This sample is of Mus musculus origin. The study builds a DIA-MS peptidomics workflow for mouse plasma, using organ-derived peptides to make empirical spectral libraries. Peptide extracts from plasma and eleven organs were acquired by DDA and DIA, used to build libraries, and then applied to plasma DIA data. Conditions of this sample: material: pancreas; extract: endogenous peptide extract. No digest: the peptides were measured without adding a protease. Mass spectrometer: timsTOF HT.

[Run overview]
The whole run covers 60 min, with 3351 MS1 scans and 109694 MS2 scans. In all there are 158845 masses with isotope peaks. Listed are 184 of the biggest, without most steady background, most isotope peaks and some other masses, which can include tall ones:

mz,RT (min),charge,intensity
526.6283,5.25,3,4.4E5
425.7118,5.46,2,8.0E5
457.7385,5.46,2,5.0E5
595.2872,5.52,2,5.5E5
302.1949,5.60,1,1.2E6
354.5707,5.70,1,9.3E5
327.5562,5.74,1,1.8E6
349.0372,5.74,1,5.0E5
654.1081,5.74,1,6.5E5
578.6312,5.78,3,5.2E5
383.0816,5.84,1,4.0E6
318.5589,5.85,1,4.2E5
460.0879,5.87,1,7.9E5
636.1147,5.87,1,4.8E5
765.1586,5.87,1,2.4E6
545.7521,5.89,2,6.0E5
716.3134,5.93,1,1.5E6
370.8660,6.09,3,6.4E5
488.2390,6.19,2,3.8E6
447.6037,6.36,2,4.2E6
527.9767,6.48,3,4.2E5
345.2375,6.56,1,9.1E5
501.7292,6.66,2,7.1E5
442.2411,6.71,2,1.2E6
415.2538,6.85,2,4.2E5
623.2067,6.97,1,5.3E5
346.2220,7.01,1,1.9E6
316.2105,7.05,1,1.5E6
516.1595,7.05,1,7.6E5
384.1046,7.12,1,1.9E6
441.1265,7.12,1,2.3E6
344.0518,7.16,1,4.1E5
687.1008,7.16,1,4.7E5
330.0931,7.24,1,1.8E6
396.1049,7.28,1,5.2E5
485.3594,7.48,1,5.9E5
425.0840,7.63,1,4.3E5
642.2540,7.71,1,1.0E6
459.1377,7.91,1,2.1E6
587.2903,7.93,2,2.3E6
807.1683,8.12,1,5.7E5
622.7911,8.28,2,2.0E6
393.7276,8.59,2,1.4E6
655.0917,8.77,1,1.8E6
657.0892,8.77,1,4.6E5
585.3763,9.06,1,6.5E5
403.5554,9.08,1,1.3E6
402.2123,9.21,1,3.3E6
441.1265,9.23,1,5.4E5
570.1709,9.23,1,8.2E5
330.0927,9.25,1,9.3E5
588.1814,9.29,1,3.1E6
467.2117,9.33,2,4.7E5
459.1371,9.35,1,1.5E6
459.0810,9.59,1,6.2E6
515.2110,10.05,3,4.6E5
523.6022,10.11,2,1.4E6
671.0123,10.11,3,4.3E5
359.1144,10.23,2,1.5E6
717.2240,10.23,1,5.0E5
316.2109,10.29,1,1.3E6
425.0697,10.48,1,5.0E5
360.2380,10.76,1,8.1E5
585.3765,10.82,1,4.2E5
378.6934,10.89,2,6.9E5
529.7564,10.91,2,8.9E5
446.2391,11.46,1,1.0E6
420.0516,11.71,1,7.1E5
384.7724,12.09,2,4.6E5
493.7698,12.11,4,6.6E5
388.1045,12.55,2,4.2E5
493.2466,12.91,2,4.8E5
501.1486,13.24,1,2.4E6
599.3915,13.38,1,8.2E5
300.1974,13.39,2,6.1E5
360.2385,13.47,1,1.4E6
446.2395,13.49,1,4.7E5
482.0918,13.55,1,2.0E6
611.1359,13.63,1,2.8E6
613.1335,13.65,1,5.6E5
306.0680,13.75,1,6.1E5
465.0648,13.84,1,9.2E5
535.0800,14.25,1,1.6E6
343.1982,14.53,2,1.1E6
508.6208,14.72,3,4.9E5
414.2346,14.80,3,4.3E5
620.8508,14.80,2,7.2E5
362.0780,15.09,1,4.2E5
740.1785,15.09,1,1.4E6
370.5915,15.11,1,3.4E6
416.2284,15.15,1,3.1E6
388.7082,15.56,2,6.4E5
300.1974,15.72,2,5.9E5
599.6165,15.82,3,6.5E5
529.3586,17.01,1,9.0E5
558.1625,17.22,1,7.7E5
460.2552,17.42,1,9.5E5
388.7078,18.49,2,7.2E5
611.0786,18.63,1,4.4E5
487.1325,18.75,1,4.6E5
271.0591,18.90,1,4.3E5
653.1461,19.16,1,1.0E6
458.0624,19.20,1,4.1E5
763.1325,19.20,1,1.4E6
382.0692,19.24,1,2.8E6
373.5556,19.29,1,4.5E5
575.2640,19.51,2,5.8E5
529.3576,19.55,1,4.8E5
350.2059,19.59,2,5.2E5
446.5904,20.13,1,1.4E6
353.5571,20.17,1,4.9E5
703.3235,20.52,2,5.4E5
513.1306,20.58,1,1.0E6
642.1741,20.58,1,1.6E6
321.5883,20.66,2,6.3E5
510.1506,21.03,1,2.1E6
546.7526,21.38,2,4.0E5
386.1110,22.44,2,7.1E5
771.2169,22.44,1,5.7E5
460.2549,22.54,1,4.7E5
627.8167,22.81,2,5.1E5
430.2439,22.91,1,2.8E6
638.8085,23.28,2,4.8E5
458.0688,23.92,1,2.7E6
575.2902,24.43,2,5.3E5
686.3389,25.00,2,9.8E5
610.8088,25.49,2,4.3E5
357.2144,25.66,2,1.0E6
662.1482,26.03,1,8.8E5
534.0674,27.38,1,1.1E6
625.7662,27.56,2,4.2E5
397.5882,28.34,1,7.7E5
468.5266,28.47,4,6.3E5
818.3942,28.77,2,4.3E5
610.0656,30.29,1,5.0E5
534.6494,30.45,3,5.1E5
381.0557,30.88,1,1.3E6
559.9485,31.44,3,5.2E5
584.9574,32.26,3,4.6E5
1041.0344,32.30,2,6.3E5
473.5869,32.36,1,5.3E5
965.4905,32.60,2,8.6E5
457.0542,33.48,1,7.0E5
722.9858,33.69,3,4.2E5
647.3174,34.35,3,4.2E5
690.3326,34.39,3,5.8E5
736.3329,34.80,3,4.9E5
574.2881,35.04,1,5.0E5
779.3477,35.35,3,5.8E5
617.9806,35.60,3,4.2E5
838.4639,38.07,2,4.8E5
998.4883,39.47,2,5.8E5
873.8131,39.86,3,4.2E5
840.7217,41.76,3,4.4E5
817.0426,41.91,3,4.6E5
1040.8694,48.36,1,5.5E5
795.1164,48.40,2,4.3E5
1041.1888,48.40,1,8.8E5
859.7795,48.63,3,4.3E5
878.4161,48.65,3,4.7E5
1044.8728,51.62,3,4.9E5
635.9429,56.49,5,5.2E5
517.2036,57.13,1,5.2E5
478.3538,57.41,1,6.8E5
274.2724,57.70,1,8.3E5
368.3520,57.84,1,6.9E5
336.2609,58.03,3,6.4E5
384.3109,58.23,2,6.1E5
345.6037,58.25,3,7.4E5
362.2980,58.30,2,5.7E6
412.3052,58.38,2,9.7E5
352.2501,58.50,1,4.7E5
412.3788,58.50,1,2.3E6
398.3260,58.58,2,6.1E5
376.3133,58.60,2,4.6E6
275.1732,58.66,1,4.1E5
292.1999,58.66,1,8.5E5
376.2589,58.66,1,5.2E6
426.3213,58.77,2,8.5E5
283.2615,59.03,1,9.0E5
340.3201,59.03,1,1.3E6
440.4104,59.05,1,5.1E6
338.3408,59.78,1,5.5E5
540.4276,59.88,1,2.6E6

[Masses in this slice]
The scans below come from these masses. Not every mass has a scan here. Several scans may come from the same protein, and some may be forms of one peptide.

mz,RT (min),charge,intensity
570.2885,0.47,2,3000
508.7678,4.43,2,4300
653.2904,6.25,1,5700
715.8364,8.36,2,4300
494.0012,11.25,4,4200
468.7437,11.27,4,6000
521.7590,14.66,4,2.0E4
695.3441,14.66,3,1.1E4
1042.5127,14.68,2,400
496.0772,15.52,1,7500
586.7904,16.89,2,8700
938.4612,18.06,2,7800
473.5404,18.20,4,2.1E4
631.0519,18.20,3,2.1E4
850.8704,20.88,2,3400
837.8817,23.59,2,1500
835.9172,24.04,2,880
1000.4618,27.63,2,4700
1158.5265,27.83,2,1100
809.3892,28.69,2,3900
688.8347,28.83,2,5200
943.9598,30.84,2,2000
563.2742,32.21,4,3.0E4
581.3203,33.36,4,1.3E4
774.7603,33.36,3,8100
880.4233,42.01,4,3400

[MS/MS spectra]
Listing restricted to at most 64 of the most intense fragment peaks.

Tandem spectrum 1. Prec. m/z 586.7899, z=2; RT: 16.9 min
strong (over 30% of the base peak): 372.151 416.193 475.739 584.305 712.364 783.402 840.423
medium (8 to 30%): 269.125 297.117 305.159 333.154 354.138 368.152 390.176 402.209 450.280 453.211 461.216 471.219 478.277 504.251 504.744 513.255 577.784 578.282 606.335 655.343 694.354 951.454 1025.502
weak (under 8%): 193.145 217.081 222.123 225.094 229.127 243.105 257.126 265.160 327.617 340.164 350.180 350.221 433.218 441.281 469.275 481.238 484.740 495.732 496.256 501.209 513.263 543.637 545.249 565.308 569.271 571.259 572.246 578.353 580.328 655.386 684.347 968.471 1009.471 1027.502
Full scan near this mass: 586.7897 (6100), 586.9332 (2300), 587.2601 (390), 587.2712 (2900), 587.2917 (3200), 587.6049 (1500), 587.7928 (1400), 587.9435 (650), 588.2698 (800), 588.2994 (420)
Peaks accounted for:
- 372.15: y(3) +HSE
- 471.22: y(4) +V
- 584.31: y(5) +L
- 655.34: y(6) +A
- 712.36: y(7) +G
- 783.40: y(8) +A
- 840.42: y(9) +G
- 968.47: y(10) +Q
- 484.74: y(10)++
- 513.26: y(11)++ +G
- 333.15: b(3) +FGQ
- 390.18: b(4) +G
- 461.22: b(5) +A
- 513.26: b(11)++
- 217.08: y(2)-H2O
- 354.14: y(3)-H2O
- 453.21: y(4)-H2O
- 694.35: y(7)-H2O
- 951.45: y(10)-NH3
- 475.74: y(10)-H2O++
- 501.21: b(6)-NH3
- 571.26: b(7)-H2O
- 572.25: b(7)-NH3
- 684.35: b(8)-H2O
- 504.25: b(11)-H2O++
- 504.74: b(11)-NH3++
- 305.16: a(3)
- 433.22: a(5)
- 577.78: p-H2O++
- 578.28: p-NH3++
- 257.13: int QGA
- 350.22: int LVH
Best match: FGQGAGALVHSE, high, 99%
Source protein: Cysteine and glycine-rich protein 1 (Csrp1, P97315)

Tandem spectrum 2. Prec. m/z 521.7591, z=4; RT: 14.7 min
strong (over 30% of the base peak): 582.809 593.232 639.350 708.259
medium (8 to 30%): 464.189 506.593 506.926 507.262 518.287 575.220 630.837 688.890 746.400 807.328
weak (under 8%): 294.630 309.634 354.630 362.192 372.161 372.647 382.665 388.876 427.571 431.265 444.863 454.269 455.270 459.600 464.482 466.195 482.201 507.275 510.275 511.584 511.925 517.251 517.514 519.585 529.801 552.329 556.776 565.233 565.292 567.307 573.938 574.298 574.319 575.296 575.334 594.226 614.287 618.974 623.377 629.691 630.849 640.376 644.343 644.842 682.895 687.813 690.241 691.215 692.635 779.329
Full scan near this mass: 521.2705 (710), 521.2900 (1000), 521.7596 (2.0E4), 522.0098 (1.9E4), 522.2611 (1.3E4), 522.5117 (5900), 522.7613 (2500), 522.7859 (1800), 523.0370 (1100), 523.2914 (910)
Peaks accounted for:
- 518.29: y(8)++
- 582.81: y(9)++ +E
- 388.88: y(9)+++
- 639.35: y(10)++ +L
- 688.89: y(11)++ +V
- 459.60: y(11)+++
- 746.40: y(12)++ +D
- 464.19: b(4)
- 593.23: b(5) +E
- 708.26: b(6) +D
- 354.63: b(6)++
- 807.33: b(7) +V
- 574.30: y(9)-NH3++
- 630.84: y(10)-NH3++
- 575.22: b(5)-H2O
- 690.24: b(6)-H2O
- 565.23: a(5)
- 779.33: a(7)
- 517.25: p-H2O++++
- 482.20: int THNE
Best match: [Gln->pyro-Glu]-QTHNEDVLEYKRRNGLE, fairly high, 90%
Source protein: NADH dehydrogenase [ubiquinone] 1 subunit C1, mitochondrial (Ndufc1, Q9CQY9)

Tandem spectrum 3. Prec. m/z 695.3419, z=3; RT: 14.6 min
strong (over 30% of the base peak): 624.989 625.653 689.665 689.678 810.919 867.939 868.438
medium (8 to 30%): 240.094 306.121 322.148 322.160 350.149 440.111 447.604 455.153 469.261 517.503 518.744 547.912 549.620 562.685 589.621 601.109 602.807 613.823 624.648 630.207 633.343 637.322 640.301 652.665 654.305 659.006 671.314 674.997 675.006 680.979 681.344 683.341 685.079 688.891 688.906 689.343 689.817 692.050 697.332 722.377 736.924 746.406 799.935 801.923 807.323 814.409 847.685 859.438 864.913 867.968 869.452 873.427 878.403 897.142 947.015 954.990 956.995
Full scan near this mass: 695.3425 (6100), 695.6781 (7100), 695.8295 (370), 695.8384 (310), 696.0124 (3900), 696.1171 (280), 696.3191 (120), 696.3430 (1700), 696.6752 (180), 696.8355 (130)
Same neutral mass as scan 2, in a different charge state and at about the same time. The peaks in common include that scan's b(7), y(11)++ and y(12)++.
Peaks accounted for:
- 688.89: y(11)++
- 746.41: y(12)++ +D
- 810.92: y(13)++ +E
- 867.94: y(14)++ +N
- 624.65: y(15)+++ +H
- 350.15: b(3) +[Gln->pyro-Glu]-QTH
- 807.32: b(7)
- 801.92: y(13)-H2O++
- 859.44: y(14)-NH3++
- 322.15: a(3)
- 689.34: p-H2O+++
- 689.67: p-NH3+++
- 689.68: p-H2O+++ M+1
- 868.44: y(14)++ M+1
Best match: [Gln->pyro-Glu]-QTHNEDVLEYKRRNGLE, fairly high, 90%
Source protein: NADH dehydrogenase [ubiquinone] 1 subunit C1, mitochondrial (Ndufc1, Q9CQY9)

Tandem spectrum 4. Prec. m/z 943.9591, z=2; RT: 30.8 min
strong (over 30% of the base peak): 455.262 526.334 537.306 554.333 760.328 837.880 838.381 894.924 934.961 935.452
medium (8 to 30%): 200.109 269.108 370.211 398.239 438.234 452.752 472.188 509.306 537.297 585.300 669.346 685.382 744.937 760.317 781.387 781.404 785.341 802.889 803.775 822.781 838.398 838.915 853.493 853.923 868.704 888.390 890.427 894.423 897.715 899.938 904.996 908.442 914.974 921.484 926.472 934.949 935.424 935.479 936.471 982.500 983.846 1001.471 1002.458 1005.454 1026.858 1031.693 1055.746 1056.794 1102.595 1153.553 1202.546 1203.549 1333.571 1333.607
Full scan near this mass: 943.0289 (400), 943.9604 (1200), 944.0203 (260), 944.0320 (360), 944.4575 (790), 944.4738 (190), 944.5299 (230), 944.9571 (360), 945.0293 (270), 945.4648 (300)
Peaks accounted for:
- 269.11: y(2) +SY
- 760.33: y(6)
- 888.39: y(7) +Q
- 1001.47: y(8) +L
- 1202.55: y(10) +NS
- 1333.57: y(11) +M
- 837.88: y(15)++
- 894.42: y(16)++ +L
- 398.24: b(4)
- 455.26: b(5) +G
- 554.33: b(6) +V
- 685.38: b(7) +M
- 781.39: b(14)++
- 438.23: b(5)-NH3
- 537.31: b(6)-NH3
- 781.40: b(8)-H2O
- 982.50: b(10)-NH3
- 526.33: a(6)
- 934.95: p-H2O++
- 935.45: p-NH3++
- 838.38: y(15)++ M+1
- 1203.55: y(10) M+1
Best match: VLANGVMNSLQDRYGSY, high, 99%
Source protein: ADP-ribosylation factor GTPase-activating protein 2 (Arfgap2, Q99K28)

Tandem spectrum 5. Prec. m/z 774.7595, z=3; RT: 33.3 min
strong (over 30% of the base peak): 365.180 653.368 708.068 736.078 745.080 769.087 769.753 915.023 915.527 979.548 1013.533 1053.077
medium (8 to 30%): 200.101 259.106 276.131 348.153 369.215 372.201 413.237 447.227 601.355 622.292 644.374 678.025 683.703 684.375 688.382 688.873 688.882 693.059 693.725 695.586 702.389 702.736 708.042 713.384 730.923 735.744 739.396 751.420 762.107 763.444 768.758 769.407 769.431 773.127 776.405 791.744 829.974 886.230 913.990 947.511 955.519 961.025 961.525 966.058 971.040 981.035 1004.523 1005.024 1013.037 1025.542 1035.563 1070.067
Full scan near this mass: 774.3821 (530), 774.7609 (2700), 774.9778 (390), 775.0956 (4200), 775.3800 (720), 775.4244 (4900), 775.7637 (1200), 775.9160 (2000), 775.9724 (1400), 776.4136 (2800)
Peaks accounted for:
- 365.18: y(3) +FQA
- 947.51: y(9)
- 955.52: y(19)++
- 1013.04: y(20)++ +D
- 713.38: y(21)+++ +L
- 413.24: b(4)
- 688.38: b(14)++
- 829.97: b(17)++ +LGL
- 915.02: b(19)++ +GL
- 979.55: b(20)++ +E
- 1053.08: b(21)++ +F
- 348.15: y(3)-NH3
- 1004.52: y(20)-NH3++
- 1035.56: b(11)-H2O
- 971.04: b(20)-NH3++
- 768.76: p-H2O+++
- 769.09: p-NH3+++
- 447.23: int GLEF
- 688.88: b(14)++ M+1
- 915.53: b(19)++ M+1
- 1005.02: y(20)-NH3++ M+1
- 1013.53: y(20)++ M+1
Best match: ALLDGKNVNAGGHKLGLGLEFQA, fairly high, 90%
Source protein: Non-selective voltage-gated ion channel VDAC1 (Vdac1, Q60932)

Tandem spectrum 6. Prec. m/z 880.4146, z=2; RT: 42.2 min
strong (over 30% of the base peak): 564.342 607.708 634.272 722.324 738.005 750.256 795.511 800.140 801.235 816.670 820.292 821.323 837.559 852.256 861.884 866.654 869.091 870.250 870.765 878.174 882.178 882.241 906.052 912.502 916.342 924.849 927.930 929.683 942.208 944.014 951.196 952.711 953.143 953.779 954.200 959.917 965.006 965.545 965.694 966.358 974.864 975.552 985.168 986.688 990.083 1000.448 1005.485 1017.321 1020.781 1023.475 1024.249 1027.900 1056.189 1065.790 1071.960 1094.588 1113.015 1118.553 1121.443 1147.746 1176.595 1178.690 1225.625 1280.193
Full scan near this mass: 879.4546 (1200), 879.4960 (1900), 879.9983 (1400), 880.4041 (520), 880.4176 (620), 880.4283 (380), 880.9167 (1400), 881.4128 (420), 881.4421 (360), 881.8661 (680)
Peaks accounted for: -
Best match: no confident match

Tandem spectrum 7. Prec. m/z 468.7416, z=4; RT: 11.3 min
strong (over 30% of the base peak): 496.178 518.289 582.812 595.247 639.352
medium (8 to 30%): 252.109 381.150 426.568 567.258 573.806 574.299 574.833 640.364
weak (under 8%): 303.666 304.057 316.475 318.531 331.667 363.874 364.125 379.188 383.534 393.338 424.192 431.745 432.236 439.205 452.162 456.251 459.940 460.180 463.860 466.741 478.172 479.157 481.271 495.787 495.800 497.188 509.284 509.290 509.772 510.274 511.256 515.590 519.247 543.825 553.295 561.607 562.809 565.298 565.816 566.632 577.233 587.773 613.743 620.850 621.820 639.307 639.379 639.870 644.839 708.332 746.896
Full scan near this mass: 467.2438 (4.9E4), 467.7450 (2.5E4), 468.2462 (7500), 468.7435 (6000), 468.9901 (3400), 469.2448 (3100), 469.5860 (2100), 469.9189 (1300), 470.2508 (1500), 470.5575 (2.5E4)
Compared with scan 2, the neutral mass is about 212.07 Da lighter. Recurring here: that scan's y(8)++, y(9)++ and y(10)++. Shifted by that mass: that scan's b(6) to 496.18 (b(4) here), b(7) to 595.25 (b(5) here).
Peaks accounted for:
- 518.29: y(8)++
- 582.81: y(9)++ +E
- 639.35: y(10)++ +L
- 426.57: y(10)+++
- 252.11: b(2) +HN
- 381.15: b(3) +E
- 496.18: b(4) +D
- 595.25: b(5) +V
- 708.33: b(6) +L
- 509.28: y(8)-H2O++
- 509.77: y(8)-NH3++
- 573.81: y(9)-H2O++
- 574.30: y(9)-NH3++
- 364.13: b(3)-NH3
- 478.17: b(4)-H2O
- 479.16: b(4)-NH3
- 577.23: b(5)-H2O
Best match: HNEDVLEYKRRNGLE, fairly high, 90%
Source protein: NADH dehydrogenase [ubiquinone] 1 subunit C1, mitochondrial (Ndufc1, Q9CQY9)

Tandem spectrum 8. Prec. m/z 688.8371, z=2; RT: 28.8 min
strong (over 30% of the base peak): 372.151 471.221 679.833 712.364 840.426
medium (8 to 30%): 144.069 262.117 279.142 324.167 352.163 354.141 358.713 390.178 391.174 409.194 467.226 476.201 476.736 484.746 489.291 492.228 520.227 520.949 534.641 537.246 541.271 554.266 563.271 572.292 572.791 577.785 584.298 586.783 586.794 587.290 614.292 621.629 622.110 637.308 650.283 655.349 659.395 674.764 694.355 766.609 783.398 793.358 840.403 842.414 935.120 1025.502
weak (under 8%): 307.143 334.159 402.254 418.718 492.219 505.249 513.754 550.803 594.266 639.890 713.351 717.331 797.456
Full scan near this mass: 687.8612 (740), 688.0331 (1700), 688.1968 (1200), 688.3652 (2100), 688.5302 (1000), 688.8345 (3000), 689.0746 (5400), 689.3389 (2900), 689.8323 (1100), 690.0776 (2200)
Against scan 1, the neutral mass is about 204.09 Da heavier. Shared peaks include that scan's y(3), y(4), y(5), y(6), y(7), y(8), y(9) and y(10)++. Shifted by that mass: that scan's b(3) to 537.25 (b(5) here), b(4) to 594.27 (b(6) here).
Peaks accounted for:
- 372.15: y(3) +HSE
- 471.22: y(4) +V
- 584.30: y(5) +L
- 655.35: y(6) +A
- 712.36: y(7) +G
- 783.40: y(8) +A
- 840.43: y(9) +G
- 484.75: y(10)++ +Q
- 1025.50: y(11) +G
- 586.78: y(12)++ +F
- 352.16: b(3) +FGF
- 409.19: b(4) +G
- 537.25: b(5) +Q
- 594.27: b(6) +G
- 793.36: b(9) +AGA
- 354.14: y(3)-H2O
- 694.36: y(7)-H2O
- 577.79: y(12)-H2O++
- 334.16: b(3)-H2O
- 391.17: b(4)-H2O
- 520.23: b(5)-NH3
- 563.27: b(12)-NH3++
- 324.17: a(3)
- 679.83: p-H2O++
- 262.12: int GFG
- 390.18: int GFGQ
Best match: FGFGQGAGALVHSE, high, 99%
Source protein: Cysteine and glycine-rich protein 1 (Csrp1, P97315)

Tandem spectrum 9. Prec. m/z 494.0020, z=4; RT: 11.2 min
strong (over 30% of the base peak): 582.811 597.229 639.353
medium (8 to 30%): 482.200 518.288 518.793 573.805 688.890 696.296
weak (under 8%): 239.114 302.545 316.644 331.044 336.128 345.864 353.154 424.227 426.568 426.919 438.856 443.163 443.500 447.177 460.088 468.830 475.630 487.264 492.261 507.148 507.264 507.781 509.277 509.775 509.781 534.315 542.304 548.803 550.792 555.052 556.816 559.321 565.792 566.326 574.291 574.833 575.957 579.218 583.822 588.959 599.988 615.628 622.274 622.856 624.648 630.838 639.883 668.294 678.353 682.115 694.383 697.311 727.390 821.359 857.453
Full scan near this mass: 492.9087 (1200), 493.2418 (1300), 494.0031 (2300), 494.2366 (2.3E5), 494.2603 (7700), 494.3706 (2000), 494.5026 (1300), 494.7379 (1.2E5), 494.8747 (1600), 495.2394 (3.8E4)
Compared with scan 7, the neutral mass is about 101.04 Da heavier. The peaks in common include that scan's y(8)++, y(9)++, y(10)++ and y(10)+++. Moved by the same mass: scan 7's b(2) to 353.15 (b(3) here), b(3) to 482.20 (b(4) here), b(4) to 597.23 (b(5) here), b(5) to 696.30 (b(6) here).
Peaks accounted for:
- 518.29: y(8)++
- 345.86: y(8)+++
- 582.81: y(9)++ +E
- 639.35: y(10)++ +L
- 426.57: y(10)+++
- 688.89: y(11)++ +V
- 624.65: y(15)+++
- 239.11: b(2) +TH
- 353.15: b(3) +N
- 482.20: b(4) +E
- 597.23: b(5) +D
- 696.30: b(6) +V
- 727.39: y(6)-NH3
- 509.28: y(8)-H2O++
- 509.78: y(8)-NH3++
- 573.81: y(9)-H2O++
- 574.29: y(9)-NH3++
- 630.84: y(10)-NH3++
- 336.13: b(3)-NH3
- 579.22: b(5)-H2O
- 509.78: y(8)-H2O++ M+1
- 518.79: y(8)++ M+1
Best match: THNEDVLEYKRRNGLE, high, 99%
Source protein: NADH dehydrogenase [ubiquinone] 1 subunit C1, mitochondrial (Ndufc1, Q9CQY9)

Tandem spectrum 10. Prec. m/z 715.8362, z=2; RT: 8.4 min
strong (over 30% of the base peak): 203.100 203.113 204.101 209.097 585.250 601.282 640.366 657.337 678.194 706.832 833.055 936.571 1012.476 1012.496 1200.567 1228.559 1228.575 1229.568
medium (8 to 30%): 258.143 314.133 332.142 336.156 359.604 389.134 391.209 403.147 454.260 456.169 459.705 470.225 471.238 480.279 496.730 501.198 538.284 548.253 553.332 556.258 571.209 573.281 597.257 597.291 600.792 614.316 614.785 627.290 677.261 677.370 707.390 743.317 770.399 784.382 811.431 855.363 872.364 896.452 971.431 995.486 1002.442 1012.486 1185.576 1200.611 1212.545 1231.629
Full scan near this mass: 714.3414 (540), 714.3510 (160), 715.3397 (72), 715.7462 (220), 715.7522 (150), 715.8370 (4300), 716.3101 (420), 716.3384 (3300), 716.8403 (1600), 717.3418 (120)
Peaks accounted for:
- 203.10: y(2) +PS
- 332.14: y(3) +E
- 454.26: b(4)
- 553.33: b(5) +V
- 640.37: b(6) +S
- 471.24: b(9)++ +DAD
- 1012.50: b(10) +A
- 1228.58: b(12) +SE
- 614.79: b(12)++
- 314.13: y(3)-H2O
- 995.49: b(10)-NH3
- 1200.57: a(12)
- 706.83: p-H2O++
- 403.15: int DASE
- 470.23: int PVSDA
- 585.25: int PVSDAD
Best match: VEKPVSDADASEPS, high, 99%
Source protein: Golgi reassembly-stacking protein 2 (Gorasp2, Q99JX3)

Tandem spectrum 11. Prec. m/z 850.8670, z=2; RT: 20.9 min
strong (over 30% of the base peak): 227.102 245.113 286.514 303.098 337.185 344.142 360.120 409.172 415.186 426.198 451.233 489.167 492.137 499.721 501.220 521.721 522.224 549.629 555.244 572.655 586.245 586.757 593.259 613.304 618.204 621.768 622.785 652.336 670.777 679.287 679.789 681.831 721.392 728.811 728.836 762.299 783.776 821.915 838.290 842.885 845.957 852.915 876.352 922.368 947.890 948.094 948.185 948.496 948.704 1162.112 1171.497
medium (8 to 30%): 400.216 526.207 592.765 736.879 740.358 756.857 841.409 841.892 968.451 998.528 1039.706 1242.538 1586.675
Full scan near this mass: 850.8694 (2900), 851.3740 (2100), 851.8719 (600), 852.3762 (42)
Peaks accounted for:
- 245.11: y(2) +EP
- 303.10: b(2) +[Acetyl]-ME
- 360.12: b(3) +G
- 489.17: b(4) +E
- 618.20: b(5) +E
- 521.72: b(9)++
- 1171.50: b(10) +E
- 586.25: b(10)++
- 1242.54: b(11) +A
- 621.77: b(11)++
- 679.29: b(12)++ +D
- 728.81: b(13)++ +V
- 227.10: y(2)-H2O
- 670.78: b(12)-NH3++
- 344.14: int DVE
- 426.20: int PAQE
- 679.79: b(12)++ M+1
Best match: [Acetyl]-MEGEEKPAQEADVEP, high, 99%
Source protein: TraB domain-containing protein (Trabd, Q99JY4)

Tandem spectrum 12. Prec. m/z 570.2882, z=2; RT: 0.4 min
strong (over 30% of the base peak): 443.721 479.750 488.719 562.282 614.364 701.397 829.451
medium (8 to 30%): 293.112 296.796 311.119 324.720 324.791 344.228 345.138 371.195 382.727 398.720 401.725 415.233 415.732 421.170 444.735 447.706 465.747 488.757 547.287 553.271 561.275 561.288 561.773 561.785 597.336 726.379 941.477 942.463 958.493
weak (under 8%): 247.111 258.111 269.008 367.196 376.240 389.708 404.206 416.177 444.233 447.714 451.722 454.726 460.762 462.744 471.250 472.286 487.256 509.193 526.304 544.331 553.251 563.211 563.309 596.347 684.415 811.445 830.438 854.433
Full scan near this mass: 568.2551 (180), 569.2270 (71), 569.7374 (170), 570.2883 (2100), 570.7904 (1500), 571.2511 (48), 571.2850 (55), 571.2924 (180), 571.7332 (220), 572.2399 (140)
Peaks accounted for:
- 311.12: y(2) +EY
- 614.36: b(6)
- 701.40: b(7) +S
- 829.45: b(8) +Q
- 415.23: b(8)++
- 958.49: b(9) +E
- 479.75: b(9)++
- 293.11: y(2)-H2O
- 421.17: y(3)-H2O
- 509.19: y(4)-NH3
- 526.30: b(5)-NH3
- 596.35: b(6)-H2O
- 597.34: b(6)-NH3
- 811.45: b(8)-H2O
- 941.48: b(9)-NH3
- 561.29: p-H2O++
- 561.77: p-NH3++
- 345.14: int SQE
- 416.18: int ASQE
Best match: KKASQASQEY, fairly high, 90%
Source protein: Histone H2AX (H2ax, P27661)

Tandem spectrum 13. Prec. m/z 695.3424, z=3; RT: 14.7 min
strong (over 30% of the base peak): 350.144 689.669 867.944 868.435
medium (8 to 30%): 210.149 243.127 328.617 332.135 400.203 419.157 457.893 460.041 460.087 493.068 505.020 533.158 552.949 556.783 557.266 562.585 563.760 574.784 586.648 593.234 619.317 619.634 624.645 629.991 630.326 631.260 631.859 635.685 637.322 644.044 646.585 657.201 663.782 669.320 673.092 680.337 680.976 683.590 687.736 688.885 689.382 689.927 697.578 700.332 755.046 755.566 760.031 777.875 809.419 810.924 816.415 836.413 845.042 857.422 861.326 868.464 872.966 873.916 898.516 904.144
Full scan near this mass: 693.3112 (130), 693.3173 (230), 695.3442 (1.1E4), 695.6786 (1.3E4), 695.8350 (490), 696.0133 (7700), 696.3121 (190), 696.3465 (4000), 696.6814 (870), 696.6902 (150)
Same precursor as scan 3 and at about the same time. Recurring here: that scan's b(3), y(11)++, y(13)++ and y(14)++.
Peaks accounted for:
- 688.89: y(11)++
- 810.92: y(13)++ +ED
- 867.94: y(14)++ +N
- 350.14: b(3) +[Gln->pyro-Glu]-QTH
- 593.23: b(5) +NE
- 332.14: b(3)-H2O
- 689.67: p-NH3+++
- 689.38: y(11)++ M+1
Best match: [Gln->pyro-Glu]-QTHNEDVLEYKRRNGLE, fairly high, 90%
Source protein: NADH dehydrogenase [ubiquinone] 1 subunit C1, mitochondrial (Ndufc1, Q9CQY9)

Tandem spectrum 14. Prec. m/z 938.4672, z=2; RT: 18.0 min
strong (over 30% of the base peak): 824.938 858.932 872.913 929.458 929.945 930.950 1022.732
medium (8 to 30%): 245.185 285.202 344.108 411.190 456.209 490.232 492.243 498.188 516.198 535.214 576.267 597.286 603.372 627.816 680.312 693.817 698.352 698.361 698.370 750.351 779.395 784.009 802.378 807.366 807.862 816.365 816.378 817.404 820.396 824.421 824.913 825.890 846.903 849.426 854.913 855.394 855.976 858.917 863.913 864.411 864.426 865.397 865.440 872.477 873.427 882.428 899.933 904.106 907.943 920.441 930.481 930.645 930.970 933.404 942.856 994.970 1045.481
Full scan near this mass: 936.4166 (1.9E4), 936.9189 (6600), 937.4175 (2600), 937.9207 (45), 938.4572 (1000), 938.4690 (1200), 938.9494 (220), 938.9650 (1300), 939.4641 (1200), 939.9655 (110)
Peaks accounted for:
- 245.19: y(2) +LL
- 849.43: y(9)
- 824.42: y(18)++
- 698.36: b(6)
- 680.31: b(15)++
- 816.38: b(18)++ +GTN
- 872.91: b(19)++ +L
- 873.43: y(19)-NH3++
- 750.35: b(17)-H2O++
- 807.37: b(18)-H2O++
- 807.86: b(18)-NH3++
- 863.91: b(19)-H2O++
- 864.41: b(19)-NH3++
- 929.46: p-H2O++
- 929.95: p-NH3++
Best match: [Acetyl]-ADRKANGGGASASSSGTNLL, fairly high, 90%
Source protein: SEC23-interacting protein (Sec23ip, Q6NZC7)

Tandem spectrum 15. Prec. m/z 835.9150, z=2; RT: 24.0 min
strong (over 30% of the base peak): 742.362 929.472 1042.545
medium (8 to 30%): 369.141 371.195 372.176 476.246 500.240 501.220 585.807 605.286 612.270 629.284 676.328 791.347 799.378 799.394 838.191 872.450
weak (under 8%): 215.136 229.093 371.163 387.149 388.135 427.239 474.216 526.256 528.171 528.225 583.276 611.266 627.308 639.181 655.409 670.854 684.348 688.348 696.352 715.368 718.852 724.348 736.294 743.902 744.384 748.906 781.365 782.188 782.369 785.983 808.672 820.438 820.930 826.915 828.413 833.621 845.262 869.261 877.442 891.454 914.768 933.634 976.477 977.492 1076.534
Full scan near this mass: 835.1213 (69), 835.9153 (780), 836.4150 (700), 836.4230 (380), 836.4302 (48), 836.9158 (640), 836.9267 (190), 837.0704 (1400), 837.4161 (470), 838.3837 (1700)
Peaks accounted for:
- 476.25: y(4)
- 605.29: y(5) +E
- 676.33: y(6) +A
- 872.45: y(8) +PV
- 929.47: y(9) +G
- 1042.55: y(10) +L
- 585.81: y(11)++ +Q
- 372.18: b(3) +ELE
- 501.22: b(4) +E
- 629.28: b(5) +Q
- 742.36: b(6) +L
- 799.38: b(7) +G
- 611.27: b(5)-H2O
- 724.35: b(6)-H2O
- 781.37: b(7)-H2O
- 782.37: b(7)-NH3
- 977.49: b(9)-H2O
- 215.14: a(2)
- 826.92: p-H2O++
- 369.14: int EEQ-H2O
- 371.20: int EQL
- 387.15: int EEQ
Best match: ELEEQLGPVAEETRA, high, 99%
Source protein: Apolipoprotein E (Apoe, P08226)

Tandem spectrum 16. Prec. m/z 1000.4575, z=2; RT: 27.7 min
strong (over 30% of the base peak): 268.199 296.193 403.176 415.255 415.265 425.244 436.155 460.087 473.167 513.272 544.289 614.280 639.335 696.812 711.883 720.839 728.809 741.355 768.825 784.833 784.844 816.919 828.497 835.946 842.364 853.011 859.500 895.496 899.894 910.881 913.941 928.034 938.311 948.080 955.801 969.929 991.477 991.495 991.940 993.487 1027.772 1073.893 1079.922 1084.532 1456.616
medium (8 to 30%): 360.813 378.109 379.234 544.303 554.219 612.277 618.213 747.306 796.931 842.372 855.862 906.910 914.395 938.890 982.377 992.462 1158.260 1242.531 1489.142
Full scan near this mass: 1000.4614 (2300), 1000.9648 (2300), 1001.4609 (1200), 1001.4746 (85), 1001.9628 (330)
Against scan 11, the neutral mass is about 299.18 Da heavier. The peaks in common include scan 11's b(5), b(11) and b(13)++. Shifted by that mass: that scan's y(2) to 544.30 (y(5) here).
Peaks accounted for:
- 415.26: y(4)
- 544.30: y(5) +E
- 913.94: y(17)++
- 618.21: b(5)
- 914.40: b(8) +KPA
- 1242.53: b(11) +QEA
- 1456.62: b(13) +DV
- 728.81: b(13)++
- 784.83: b(14)-NH3++
- 991.94: p-NH3++
Best match: [Acetyl]-MEGEEKPAQEADVEPVVT, fairly high, 90%
Source protein: TraB domain-containing protein (Trabd, Q99JY4)

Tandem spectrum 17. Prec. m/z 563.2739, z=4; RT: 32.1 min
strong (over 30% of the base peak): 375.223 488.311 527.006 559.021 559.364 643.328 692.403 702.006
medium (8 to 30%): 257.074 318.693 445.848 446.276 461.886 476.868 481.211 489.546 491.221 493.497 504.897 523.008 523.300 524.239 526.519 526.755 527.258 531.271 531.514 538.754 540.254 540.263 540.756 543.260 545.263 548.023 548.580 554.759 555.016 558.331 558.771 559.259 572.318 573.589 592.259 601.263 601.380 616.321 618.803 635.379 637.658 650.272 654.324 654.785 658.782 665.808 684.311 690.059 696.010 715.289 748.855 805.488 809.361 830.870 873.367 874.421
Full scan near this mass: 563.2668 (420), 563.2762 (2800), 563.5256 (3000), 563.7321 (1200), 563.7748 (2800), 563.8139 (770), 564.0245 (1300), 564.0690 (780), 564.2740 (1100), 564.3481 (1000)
Peaks accounted for: -
Best match: not identified

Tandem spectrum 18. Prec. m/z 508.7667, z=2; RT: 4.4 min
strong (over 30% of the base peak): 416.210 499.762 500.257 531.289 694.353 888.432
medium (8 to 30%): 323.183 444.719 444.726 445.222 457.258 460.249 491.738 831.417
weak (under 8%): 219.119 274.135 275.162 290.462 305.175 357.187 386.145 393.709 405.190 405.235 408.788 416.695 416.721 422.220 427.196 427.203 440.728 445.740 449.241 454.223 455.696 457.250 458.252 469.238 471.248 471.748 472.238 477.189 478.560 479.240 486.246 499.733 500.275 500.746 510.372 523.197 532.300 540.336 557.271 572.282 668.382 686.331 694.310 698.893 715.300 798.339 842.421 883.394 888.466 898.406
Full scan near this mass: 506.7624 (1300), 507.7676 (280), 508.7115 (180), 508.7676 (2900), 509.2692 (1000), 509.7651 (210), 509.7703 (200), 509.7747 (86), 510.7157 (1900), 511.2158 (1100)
Peaks accounted for:
- 460.25: y(4)
- 531.29: y(5) +A
- 694.35: y(6) +Y
- 831.42: y(7) +H
- 416.21: y(7)++
- 888.43: y(8) +G
- 444.72: y(8)++
- 323.18: b(3) +KGH
- 486.25: b(4) +Y
- 686.33: b(6) +AE
- 842.42: b(7) +R
- 471.25: b(8)++ +V
- 305.18: b(3)-H2O
- 458.25: a(4)
- 499.76: p-H2O++
- 500.26: p-NH3++
- 357.19: int AER
Best match: KGHYAERVG, high, 99%
Source protein: Histone H2AX (H2ax, P27661)

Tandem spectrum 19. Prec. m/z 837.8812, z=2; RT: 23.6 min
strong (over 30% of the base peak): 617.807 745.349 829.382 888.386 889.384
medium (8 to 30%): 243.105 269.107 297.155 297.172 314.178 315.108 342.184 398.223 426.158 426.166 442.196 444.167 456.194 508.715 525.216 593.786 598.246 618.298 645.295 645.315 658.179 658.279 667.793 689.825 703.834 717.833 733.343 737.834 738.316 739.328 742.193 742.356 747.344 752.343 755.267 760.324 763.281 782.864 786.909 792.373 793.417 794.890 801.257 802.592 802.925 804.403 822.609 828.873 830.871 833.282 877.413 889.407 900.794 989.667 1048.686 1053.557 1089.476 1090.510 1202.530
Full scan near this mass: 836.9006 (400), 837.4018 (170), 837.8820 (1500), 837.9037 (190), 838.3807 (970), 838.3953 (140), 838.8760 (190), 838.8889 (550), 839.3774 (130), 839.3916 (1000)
Relative to scan 4, the neutral mass is about 212.16 Da lighter. Recurring here: scan 4's y(6), y(7) and y(10). Shifted by that mass: scan 4's b(5) to 243.11 (b(3) here), b(6) to 342.18 (b(4) here).
Peaks accounted for:
- 645.30: y(5)
- 760.32: y(6) +D
- 888.39: y(7) +Q
- 1202.53: y(10) +NSL
- 745.35: y(13)++ +GVM
- 243.11: b(3) +ANG
- 342.18: b(4) +V
- 593.79: b(11)++
- 703.83: b(13)++ +YG
- 747.34: b(14)++ +S
- 658.28: y(11)-H2O++
- 456.19: b(5)-NH3
- 828.87: p-H2O++
- 829.38: p-NH3++
Best match: ANGVMNSLQDRYGSY, high, 99%
Source protein: ADP-ribosylation factor GTPase-activating protein 2 (Arfgap2, Q99K28)

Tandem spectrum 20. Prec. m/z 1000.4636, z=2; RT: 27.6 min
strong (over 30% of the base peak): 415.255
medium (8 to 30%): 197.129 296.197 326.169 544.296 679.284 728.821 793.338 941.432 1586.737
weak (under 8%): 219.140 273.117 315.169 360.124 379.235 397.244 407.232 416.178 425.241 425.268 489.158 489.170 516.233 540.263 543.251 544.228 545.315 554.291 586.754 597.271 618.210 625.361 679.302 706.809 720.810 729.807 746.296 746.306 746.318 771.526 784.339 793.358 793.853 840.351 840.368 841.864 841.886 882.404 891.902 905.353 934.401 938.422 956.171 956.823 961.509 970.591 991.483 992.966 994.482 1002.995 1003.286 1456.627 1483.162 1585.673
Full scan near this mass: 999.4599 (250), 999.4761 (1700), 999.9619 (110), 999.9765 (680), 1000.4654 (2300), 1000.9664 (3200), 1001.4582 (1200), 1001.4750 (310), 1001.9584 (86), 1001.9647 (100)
Same precursor as scan 16 and at about the same time. Shared peaks include that scan's b(5), b(13), b(13)++, y(4) and y(5).
Peaks accounted for:
- 415.26: y(4)
- 544.30: y(5) +E
- 360.12: b(3) +[Acetyl]-MEG
- 489.17: b(4) +E
- 618.21: b(5) +E
- 746.31: b(6) +K
- 679.28: b(12)++
- 1456.63: b(13) +V
- 728.82: b(13)++
- 1585.67: b(14) +E
- 793.34: b(14)++
- 841.86: b(15)++ +P
- 397.24: y(4)-H2O
- 625.36: y(6)-H2O
- 784.34: b(14)-H2O++
- 882.40: b(16)-H2O++
- 197.13: int PV
- 296.20: int PVV
- 425.24: int VEPV
Best match: [Acetyl]-MEGEEKPAQEADVEPVVT, fairly high, 90%
Source protein: TraB domain-containing protein (Trabd, Q99JY4)

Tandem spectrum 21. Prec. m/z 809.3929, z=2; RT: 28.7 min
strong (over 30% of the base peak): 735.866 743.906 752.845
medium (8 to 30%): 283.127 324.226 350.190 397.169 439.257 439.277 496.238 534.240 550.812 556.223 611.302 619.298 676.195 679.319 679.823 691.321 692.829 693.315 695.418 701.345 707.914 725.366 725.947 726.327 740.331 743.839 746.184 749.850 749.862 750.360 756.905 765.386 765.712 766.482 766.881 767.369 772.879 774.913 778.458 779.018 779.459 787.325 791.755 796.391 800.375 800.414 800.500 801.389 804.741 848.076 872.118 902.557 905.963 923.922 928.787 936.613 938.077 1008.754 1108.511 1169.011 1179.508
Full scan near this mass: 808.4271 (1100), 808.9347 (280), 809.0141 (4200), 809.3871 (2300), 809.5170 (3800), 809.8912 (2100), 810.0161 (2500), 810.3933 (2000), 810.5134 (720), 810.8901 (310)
Peaks accounted for: -
Best match: unassigned

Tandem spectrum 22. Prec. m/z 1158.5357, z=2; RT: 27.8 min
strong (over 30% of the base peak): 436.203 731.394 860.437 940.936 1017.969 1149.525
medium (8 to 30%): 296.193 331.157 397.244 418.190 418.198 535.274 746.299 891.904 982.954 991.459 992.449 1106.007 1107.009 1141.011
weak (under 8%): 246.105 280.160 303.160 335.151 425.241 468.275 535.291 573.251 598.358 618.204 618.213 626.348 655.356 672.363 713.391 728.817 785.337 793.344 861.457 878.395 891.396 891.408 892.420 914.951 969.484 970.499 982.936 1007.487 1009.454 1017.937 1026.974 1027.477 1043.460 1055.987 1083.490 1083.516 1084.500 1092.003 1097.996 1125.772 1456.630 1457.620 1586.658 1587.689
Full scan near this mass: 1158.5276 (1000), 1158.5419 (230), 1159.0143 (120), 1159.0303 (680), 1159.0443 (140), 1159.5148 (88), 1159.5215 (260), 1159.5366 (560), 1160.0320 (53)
Relative to scan 20, the neutral mass is about 316.14 Da heavier. Recurring here: that scan's b(5), b(6), b(13), b(13)++ and b(14)++. Moved by the same mass: scan 20's y(4) to 731.39 (y(8) here), y(5) to 860.44 (y(9) here).
Peaks accounted for:
- 335.15: y(4)
- 436.20: y(5) +T
- 535.27: y(6) +V
- 731.39: y(8) +PV
- 860.44: y(9) +E
- 1007.49: y(20)++
- 618.20: b(5)
- 746.30: b(6) +K
- 1456.63: b(13)
- 728.82: b(13)++
- 793.34: b(14)++ +E
- 891.40: b(16)++ +PV
- 940.94: b(17)++ +V
- 991.46: b(18)++ +T
- 1026.97: b(19)++ +A
- 1106.01: b(21)++ +GT
- 246.11: y(3)-H2O
- 418.19: y(5)-H2O
- 713.39: y(8)-H2O
- 982.94: b(18)-NH3++
- 1017.97: b(19)-H2O++
- 1149.53: p-H2O++
- 397.24: int PVVT
- 425.24: int VEPV
- 1027.48: b(19)++ M+1
Best match: [Acetyl]-MEGEEKPAQEADVEPVVTAGTS, fairly high, 90%
Source protein: TraB domain-containing protein (Trabd, Q99JY4)

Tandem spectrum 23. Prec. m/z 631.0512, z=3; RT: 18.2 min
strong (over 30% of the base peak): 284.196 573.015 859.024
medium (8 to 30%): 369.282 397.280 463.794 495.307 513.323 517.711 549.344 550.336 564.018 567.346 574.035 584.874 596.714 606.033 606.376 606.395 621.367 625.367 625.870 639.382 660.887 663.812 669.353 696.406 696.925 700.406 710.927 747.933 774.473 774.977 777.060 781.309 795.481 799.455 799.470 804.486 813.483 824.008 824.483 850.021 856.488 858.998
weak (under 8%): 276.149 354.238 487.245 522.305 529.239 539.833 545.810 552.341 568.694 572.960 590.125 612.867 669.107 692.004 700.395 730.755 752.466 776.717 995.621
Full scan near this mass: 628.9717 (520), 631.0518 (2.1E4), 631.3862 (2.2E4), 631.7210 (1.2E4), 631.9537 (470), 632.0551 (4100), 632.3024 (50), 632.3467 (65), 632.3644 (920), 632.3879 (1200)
Peaks accounted for:
- 639.38: y(7)
- 696.41: y(8) +G
- 795.48: y(9) +V
- 747.93: y(16)++
- 804.49: y(17)++ +L
- 284.20: b(3) +AVL
- 397.28: b(4) +L
- 995.62: b(10)
- 774.98: b(16)++
- 859.02: b(18)++ +PA
- 539.83: b(11)-H2O++
- 850.02: b(18)-H2O++
- 625.37: p-NH3+++
Best match: AVLLPKKSSATVGPKAPAVG, fairly high, 90%
Source protein: Histone H2AX (H2ax, P27661)

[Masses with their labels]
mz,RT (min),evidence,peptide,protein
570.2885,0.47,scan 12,KKASQASQEY,H2ax
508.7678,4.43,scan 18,KGHYAERVG,H2ax
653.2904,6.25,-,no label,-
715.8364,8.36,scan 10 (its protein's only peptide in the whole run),VEKPVSDADASEPS,Gorasp2 (rests on one peptide)
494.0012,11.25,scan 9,THNEDVLEYKRRNGLE,Ndufc1
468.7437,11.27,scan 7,HNEDVLEYKRRNGLE,Ndufc1
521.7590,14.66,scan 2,[Gln->pyro-Glu]-QTHNEDVLEYKRRNGLE,Ndufc1
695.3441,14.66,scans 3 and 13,[Gln->pyro-Glu]-QTHNEDVLEYKRRNGLE,Ndufc1
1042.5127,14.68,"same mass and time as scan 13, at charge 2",[Gln->pyro-Glu]-QTHNEDVLEYKRRNGLE,Ndufc1
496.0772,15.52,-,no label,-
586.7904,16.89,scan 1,FGQGAGALVHSE,Csrp1
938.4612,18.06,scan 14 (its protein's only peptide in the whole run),[Acetyl]-ADRKANGGGASASSSGTNLL,Sec23ip (rests on one peptide)
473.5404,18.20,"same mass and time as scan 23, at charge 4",AVLLPKKSSATVGPKAPAVG,H2ax
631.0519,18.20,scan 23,AVLLPKKSSATVGPKAPAVG,H2ax
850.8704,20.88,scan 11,[Acetyl]-MEGEEKPAQEADVEP,Trabd
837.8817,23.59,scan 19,ANGVMNSLQDRYGSY,Arfgap2
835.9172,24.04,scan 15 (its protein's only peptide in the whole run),ELEEQLGPVAEETRA,Apoe (rests on one peptide)
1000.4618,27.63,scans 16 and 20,[Acetyl]-MEGEEKPAQEADVEPVVT,Trabd
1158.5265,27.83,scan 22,[Acetyl]-MEGEEKPAQEADVEPVVTAGTS,Trabd
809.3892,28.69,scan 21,no label,-
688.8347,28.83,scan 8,FGFGQGAGALVHSE,Csrp1
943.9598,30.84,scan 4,VLANGVMNSLQDRYGSY,Arfgap2
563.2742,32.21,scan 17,no label,-
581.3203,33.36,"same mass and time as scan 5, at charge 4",ALLDGKNVNAGGHKLGLGLEFQA,Vdac1
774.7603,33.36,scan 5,ALLDGKNVNAGGHKLGLGLEFQA,Vdac1
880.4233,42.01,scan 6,no label,-

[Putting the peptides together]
- Scans 1 and 8: 2 peptides of Cysteine and glycine-rich protein 1 (Csrp1, P97315). These scans cover residues 180-193 of its 193 residues.
- Scans 2, 3, 7, 9 and 13: 3 peptides of NADH dehydrogenase [ubiquinone] 1 subunit C1, mitochondrial (Ndufc1, Q9CQY9). These scans cover residues 60-76 of its 76 residues.
- Scans 4 and 19: 2 peptides of ADP-ribosylation factor GTPase-activating protein 2 (Arfgap2, Q99K28). These scans cover residues 504-520 of its 520 residues.
- Scans 11, 16, 20 and 22: 3 peptides of TraB domain-containing protein (Trabd, Q99JY4). These scans cover residues 1-22 of its 376 residues.
- Scans 12, 18 and 23: 3 peptides of Histone H2AX (H2ax, P27661). These scans cover residues 37-45 and 114-143 of its 143 residues.